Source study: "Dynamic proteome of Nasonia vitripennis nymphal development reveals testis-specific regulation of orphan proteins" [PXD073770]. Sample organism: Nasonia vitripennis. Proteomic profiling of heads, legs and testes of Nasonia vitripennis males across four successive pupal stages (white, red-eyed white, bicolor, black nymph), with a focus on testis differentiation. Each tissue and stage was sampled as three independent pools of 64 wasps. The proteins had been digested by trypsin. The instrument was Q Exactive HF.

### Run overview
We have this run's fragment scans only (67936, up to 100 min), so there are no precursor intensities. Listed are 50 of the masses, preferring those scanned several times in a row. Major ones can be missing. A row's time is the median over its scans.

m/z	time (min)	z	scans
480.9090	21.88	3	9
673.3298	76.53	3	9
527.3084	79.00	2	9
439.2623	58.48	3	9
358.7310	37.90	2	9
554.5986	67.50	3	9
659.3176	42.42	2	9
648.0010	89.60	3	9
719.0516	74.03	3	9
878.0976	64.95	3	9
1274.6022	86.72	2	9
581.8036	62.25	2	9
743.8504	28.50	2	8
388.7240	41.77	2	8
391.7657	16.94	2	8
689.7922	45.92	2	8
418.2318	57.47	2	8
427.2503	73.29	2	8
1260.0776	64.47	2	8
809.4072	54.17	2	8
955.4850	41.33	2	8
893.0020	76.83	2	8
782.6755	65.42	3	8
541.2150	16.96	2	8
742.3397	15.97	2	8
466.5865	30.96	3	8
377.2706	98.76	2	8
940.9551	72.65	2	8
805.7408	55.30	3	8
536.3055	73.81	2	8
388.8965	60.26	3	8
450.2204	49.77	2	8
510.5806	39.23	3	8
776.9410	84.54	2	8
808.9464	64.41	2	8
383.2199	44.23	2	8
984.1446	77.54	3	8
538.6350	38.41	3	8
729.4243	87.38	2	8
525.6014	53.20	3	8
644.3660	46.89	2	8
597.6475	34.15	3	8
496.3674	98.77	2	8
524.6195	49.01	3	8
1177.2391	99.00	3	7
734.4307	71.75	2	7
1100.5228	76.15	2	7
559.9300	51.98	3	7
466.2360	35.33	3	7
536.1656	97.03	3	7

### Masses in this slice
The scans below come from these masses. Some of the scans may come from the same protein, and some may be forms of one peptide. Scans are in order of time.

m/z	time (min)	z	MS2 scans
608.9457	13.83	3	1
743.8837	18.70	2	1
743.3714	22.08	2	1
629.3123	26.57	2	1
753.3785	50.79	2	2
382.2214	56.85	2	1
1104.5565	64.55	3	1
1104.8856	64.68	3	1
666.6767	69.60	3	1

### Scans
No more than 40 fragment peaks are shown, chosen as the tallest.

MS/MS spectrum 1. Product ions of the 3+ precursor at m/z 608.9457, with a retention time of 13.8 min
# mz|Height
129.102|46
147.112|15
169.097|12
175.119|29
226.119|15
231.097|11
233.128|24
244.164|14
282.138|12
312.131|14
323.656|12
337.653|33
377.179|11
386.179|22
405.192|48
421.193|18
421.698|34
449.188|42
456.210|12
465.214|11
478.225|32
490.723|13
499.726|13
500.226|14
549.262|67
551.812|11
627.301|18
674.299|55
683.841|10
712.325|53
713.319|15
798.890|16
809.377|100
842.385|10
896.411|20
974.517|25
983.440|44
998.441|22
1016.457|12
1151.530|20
Top hit: SSHHPQPASSPYATSDR
Estimated probability: 0.99
Next best: none
Source protein: Cationic amino acid transporter C-terminal domain-containing protein (A0A7M7G875)
Assignments:
175.119 → y1 +R
377.179 → y3 +SD
478.225 → y4 +T
549.262 → y5 +A
712.325 → y6 +Y
809.377 → y7 +P
405.192 → y7(2+)
896.411 → y8 +S
983.440 → y9 +S
1151.530 → y11 +PA
312.131 → b3 +SSH
449.188 → b4 +H
674.299 → b6 +PQ
337.653 → b6(2+)
386.179 → b7(2+) +P
842.385 → b8 +A
421.698 → b8(2+)
465.214 → b9(2+) +S
1016.457 → b10 +S
456.210 → b9-18(2+)
998.441 → b10-18
499.726 → b10-18(2+)
421.193 → a4
169.097 → internal-PA
226.119 → internal-PQ
500.226 → b10-18(2+) M+1

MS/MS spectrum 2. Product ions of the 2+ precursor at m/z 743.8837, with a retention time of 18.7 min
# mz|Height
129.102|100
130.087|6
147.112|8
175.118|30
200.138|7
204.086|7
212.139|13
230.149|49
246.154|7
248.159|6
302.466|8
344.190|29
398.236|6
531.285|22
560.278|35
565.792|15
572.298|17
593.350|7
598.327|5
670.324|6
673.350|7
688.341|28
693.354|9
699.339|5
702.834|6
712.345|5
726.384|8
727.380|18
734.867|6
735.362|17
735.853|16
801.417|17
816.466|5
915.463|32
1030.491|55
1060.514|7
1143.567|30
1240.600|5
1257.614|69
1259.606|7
Top hit: TKNIDNLQGEQAR
Estimated probability: 0.99
Next best: none
Source protein: Cationic amino acid transporter C-terminal domain-containing protein (A0A7M7G875)
Assignments:
175.118 → y1 +R
246.154 → y2 +A
560.278 → y5 +GEQ
688.341 → y6 +Q
801.417 → y7 +L
915.463 → y8 +N
1030.491 → y9 +D
1143.567 → y10 +I
1257.614 → y11 +N
693.354 → y12(2+) +K
230.149 → b2 +TK
344.190 → b3 +N
572.298 → b5 +ID
670.324 → y6-18
1240.600 → y11-17
212.139 → b2-18
734.867 → precursor-18(2+)
735.362 → precursor-17(2+)

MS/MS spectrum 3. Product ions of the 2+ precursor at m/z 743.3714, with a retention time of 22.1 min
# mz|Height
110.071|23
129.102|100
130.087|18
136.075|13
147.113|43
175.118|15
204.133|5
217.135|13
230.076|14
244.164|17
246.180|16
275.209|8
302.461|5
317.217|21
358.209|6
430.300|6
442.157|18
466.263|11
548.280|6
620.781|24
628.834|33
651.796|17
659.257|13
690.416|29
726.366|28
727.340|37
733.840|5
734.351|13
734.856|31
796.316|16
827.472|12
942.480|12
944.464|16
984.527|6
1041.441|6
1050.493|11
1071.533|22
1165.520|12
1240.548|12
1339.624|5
Top hit: NDGKEDHPYLAVK
Estimated probability: 0.99
Next best: none
Source protein: Uncharacterized protein (107980893, A0A7M7IQM1)
Assignments:
147.113 → y1 +K
246.180 → y2 +V
317.217 → y3 +A
430.300 → y4 +L
690.416 → y6 +PY
827.472 → y7 +H
1071.533 → y9 +ED
628.834 → y11(2+) +GK
230.076 → b2 +ND
659.257 → b6
796.316 → b7 +H
1240.548 → b11
620.781 → b11(2+)
1339.624 → b12 +V
129.102 → y1-18
130.087 → y1-17
734.351 → precursor-18(2+)
734.856 → precursor-17(2+)
110.071 → imm(H)
136.075 → imm(Y)

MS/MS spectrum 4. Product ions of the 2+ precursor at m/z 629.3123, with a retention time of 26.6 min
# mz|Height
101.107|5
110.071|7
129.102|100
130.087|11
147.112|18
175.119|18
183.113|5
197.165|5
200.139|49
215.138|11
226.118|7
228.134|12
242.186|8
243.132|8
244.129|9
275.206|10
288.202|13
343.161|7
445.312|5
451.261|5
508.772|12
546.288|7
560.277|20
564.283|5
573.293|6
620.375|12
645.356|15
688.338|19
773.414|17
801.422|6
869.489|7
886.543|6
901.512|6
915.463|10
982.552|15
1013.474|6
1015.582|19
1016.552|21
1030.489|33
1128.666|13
Compared with scan 2, this peptide measures about 229.14 Da lighter. Recurring here: that scan's y1, y5, y6, y7, y8 and y9. Moved by the same mass: scan 2's b5 to 343.161 (b3 here).
Top hit: NIDNLQGEQAR
Estimated probability: 0.99
Next best: none
Source protein: Cationic amino acid transporter C-terminal domain-containing protein (A0A7M7G875)
Assignments:
175.119 → y1 +R
560.277 → y5
688.338 → y6 +Q
801.422 → y7 +L
915.463 → y8 +N
1030.489 → y9 +D
228.134 → b2 +NI
343.161 → b3 +D
200.139 → a2
Probably mixed in: KLEQEIAGLKK (2+), giving y1 147.112, b2 242.186, y2 275.206, y4 445.312, b9 982.552, y9 1015.582, y10 1128.666

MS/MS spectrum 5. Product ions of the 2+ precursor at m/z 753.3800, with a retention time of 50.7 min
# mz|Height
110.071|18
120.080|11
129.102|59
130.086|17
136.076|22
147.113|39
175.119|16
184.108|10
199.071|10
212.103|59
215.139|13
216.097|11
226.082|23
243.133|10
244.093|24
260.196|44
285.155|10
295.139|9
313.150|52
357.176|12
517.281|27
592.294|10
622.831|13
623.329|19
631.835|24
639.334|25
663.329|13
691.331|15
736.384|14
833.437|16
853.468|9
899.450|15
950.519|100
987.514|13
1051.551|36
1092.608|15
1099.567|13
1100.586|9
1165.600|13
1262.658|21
Top hit: ENPNTPTITYDIK
Estimated probability: 0.99
Next best: none
Source protein: Enhancer of rudimentary homolog (100113519, A0A7M7H522)
Assignments:
147.113 → y1 +K
260.196 → y2 +I
639.334 → y5 +TYD
853.468 → y7 +TI
950.519 → y8 +P
1165.600 → y10 +NT
1262.658 → y11 +P
631.835 → y11(2+)
244.093 → b2 +EN
129.102 → y1-18
130.086 → y1-17
517.281 → y9-18(2+)
622.831 → y11-18(2+)
226.082 → b2-18
216.097 → a2
313.150 → a3
184.108 → internal-NP-28
212.103 → internal-NP
215.139 → internal-TI
691.331 → internal-PTITYD
136.076 → imm(Y)
623.329 → y11-18(2+) M+1

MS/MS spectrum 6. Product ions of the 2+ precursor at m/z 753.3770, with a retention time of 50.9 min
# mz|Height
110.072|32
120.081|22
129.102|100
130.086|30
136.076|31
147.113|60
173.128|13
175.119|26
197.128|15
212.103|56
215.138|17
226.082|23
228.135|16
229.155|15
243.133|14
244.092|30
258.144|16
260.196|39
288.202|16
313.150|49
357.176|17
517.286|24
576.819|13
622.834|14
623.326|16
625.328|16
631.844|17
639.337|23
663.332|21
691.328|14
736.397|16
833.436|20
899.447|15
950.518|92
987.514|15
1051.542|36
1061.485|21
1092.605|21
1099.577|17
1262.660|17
The same precursor as scan 5 and at about the same time. The peaks in common include scan 5's b2, y1, y2, y5, y8 and y11.
Top hit: ENPNTPTITYDIK
Estimated probability: 0.90
Next best: none
Source protein: Enhancer of rudimentary homolog (100113519, A0A7M7H522)
Assignments:
147.113 → y1 +K
260.196 → y2 +I
639.337 → y5 +TYD
950.518 → y8 +PTI
1262.660 → y11 +PNT
244.092 → b2 +EN
129.102 → y1-18
130.086 → y1-17
517.286 → y9-18(2+)
622.834 → y11-18(2+)
623.326 → y11-17(2+)
226.082 → b2-18
313.150 → a3
197.128 → internal-TI-18
212.103 → internal-NP
215.138 → internal-TI
691.328 → internal-PTITYD
136.076 → imm(Y)

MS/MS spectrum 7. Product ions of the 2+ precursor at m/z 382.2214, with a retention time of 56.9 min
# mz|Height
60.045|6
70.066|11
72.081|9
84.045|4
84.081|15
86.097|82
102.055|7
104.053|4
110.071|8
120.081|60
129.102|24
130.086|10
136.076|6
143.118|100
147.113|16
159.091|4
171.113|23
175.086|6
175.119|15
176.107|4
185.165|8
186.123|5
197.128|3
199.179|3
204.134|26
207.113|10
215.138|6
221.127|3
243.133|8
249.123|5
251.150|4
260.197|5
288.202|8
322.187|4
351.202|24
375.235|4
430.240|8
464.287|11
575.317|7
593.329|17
Top hit: GLELFGK
Estimated probability: 0.99
Next best: none
Source protein: Cationic amino acid transporter C-terminal domain-containing protein (A0A7M7G875)
Assignments:
147.113 → y1 +K
204.134 → y2 +G
351.202 → y3 +F
464.287 → y4 +L
593.329 → y5 +E
171.113 → b2 +GL
129.102 → y1-18
130.086 → y1-17
186.123 → y2-18
575.317 → y5-18
143.118 → a2
215.138 → internal-LE-28
243.133 → internal-LE
84.045 → imm(E-18)
84.081 → imm(K-17)
86.097 → imm(L/I)
102.055 → imm(E)
120.081 → imm(F)

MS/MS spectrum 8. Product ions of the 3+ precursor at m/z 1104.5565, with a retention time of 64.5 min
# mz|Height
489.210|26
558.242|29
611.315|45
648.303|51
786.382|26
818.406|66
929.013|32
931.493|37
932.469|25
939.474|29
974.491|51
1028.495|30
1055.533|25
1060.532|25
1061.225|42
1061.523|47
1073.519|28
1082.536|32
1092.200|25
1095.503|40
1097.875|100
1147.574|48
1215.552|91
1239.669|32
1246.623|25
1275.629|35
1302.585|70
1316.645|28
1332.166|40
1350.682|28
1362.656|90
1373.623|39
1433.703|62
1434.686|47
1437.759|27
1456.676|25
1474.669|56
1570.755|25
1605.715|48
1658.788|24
Top hit: ELRPDQ(+0.98)LTTALNTAQSHASQSELGISSNGQR via the M+1 peak
Estimated probability: 0.65
Next best: ELRPDQLTTALNTAQSHASQSELGISSNGQR via the M+2 peak, probability 0.15; ELRPDQLTTALN(+0.98)TAQSHASQSELGISSNGQR via the M+1 peak, probability 0.05
Source protein: Cationic amino acid transporter C-terminal domain-containing protein (A0A7M7G875)
Assignments (top candidate):
648.303 → y6
818.406 → y8 +GI
931.493 → y9 +L
1060.532 → y10 +E
1147.574 → y11 +S
1275.629 → y12 +Q
1362.656 → y13 +S
1433.703 → y14 +A
1570.755 → y15 +H
1350.682 → y26(2+)
1456.676 → y28(2+) +PD
611.315 → b5
1055.533 → b9
1239.669 → b11 +AL
939.474 → b17(2+)
1082.536 → b20(2+) +ASQ
1332.166 → b25(2+)
1073.519 → b20-18(2+)

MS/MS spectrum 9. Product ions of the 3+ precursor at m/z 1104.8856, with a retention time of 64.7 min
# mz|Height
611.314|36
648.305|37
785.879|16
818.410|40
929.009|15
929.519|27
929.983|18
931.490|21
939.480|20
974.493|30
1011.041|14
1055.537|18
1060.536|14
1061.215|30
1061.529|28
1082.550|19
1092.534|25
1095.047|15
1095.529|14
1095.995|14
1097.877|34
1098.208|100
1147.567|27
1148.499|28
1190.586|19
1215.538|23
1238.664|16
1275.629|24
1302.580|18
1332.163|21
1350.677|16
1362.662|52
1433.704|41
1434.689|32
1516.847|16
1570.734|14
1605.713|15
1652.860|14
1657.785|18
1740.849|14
Top hit: ELRPDQLTTALN(+0.98)TAQSHASQSELGISSNGQR via the M+2 peak
Estimated probability: 0.40
Next best: ELRPDQLTTALNTAQSHASQSELGISSNGQR via the M+3 peak, probability 0.20; ELRPDQ(+0.98)LTTALNTAQSHASQSELGISSNGQR via the M+2 peak, probability 0.15; ELRPDQLTTALNTAQ(+0.98)SHASQSELGISSNGQR via the M+2 peak, probability 0.15
Source protein: Cationic amino acid transporter C-terminal domain-containing protein (A0A7M7G875)
Assignments (top candidate):
648.305 → y6
818.410 → y8 +GI
931.490 → y9 +L
1060.536 → y10 +E
1147.567 → y11 +S
1275.629 → y12 +Q
1362.662 → y13 +S
1433.704 → y14 +A
1570.734 → y15 +H
785.879 → y15(2+)
1657.785 → y16 +S
1350.677 → y26(2+)
611.314 → b5
1238.664 → b11
1740.849 → b16
939.480 → b17(2+) +H
1082.550 → b20(2+) +ASQ
1190.586 → b22(2+) +SE
1332.163 → b25(2+) +LGI
1098.208 → precursor-18(3+)

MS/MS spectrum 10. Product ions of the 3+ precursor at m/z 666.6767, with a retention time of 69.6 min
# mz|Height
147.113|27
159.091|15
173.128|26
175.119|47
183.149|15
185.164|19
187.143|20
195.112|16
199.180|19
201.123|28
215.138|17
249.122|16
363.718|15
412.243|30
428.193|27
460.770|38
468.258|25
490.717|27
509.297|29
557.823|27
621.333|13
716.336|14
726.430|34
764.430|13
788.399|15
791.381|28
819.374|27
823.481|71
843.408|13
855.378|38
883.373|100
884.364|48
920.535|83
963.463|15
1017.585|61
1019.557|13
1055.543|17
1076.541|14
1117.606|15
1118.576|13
Top hit: unknown

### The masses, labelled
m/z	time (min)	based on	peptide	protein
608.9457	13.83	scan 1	SSHHPQPASSPYATSDR	Cationic amino acid transporter C-terminal domain-containing protein (A0A7M7G875)
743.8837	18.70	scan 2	TKNIDNLQGEQAR	Cationic amino acid transporter C-terminal domain-containing protein (A0A7M7G875)
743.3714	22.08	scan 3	NDGKEDHPYLAVK	Uncharacterized protein (A0A7M7IQM1)
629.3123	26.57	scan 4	NIDNLQGEQAR	Cationic amino acid transporter C-terminal domain-containing protein (A0A7M7G875)
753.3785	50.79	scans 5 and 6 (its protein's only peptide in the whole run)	ENPNTPTITYDIK	Enhancer of rudimentary homolog (A0A7M7H522) (rests on one peptide)
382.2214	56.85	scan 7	GLELFGK	Cationic amino acid transporter C-terminal domain-containing protein (A0A7M7G875)
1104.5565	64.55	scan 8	ELRPDQ(+0.98)LTTALNTAQSHASQSELGISSNGQR via the M+1 peak (uncertain)	Cationic amino acid transporter C-terminal domain-containing protein (A0A7M7G875)
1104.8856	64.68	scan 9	ELRPDQLTTALN(+0.98)TAQSHASQSELGISSNGQR via the M+2 peak (uncertain)	Cationic amino acid transporter C-terminal domain-containing protein (A0A7M7G875)
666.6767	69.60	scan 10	unknown	-

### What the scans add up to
- Scans 1, 2, 4, 7, 8 and 9: 5 peptides of Cationic amino acid transporter C-terminal domain-containing protein (A0A7M7G875). These scans cover residues 11-17, 21-33, 462-492 and 739-755 of its 809 residues.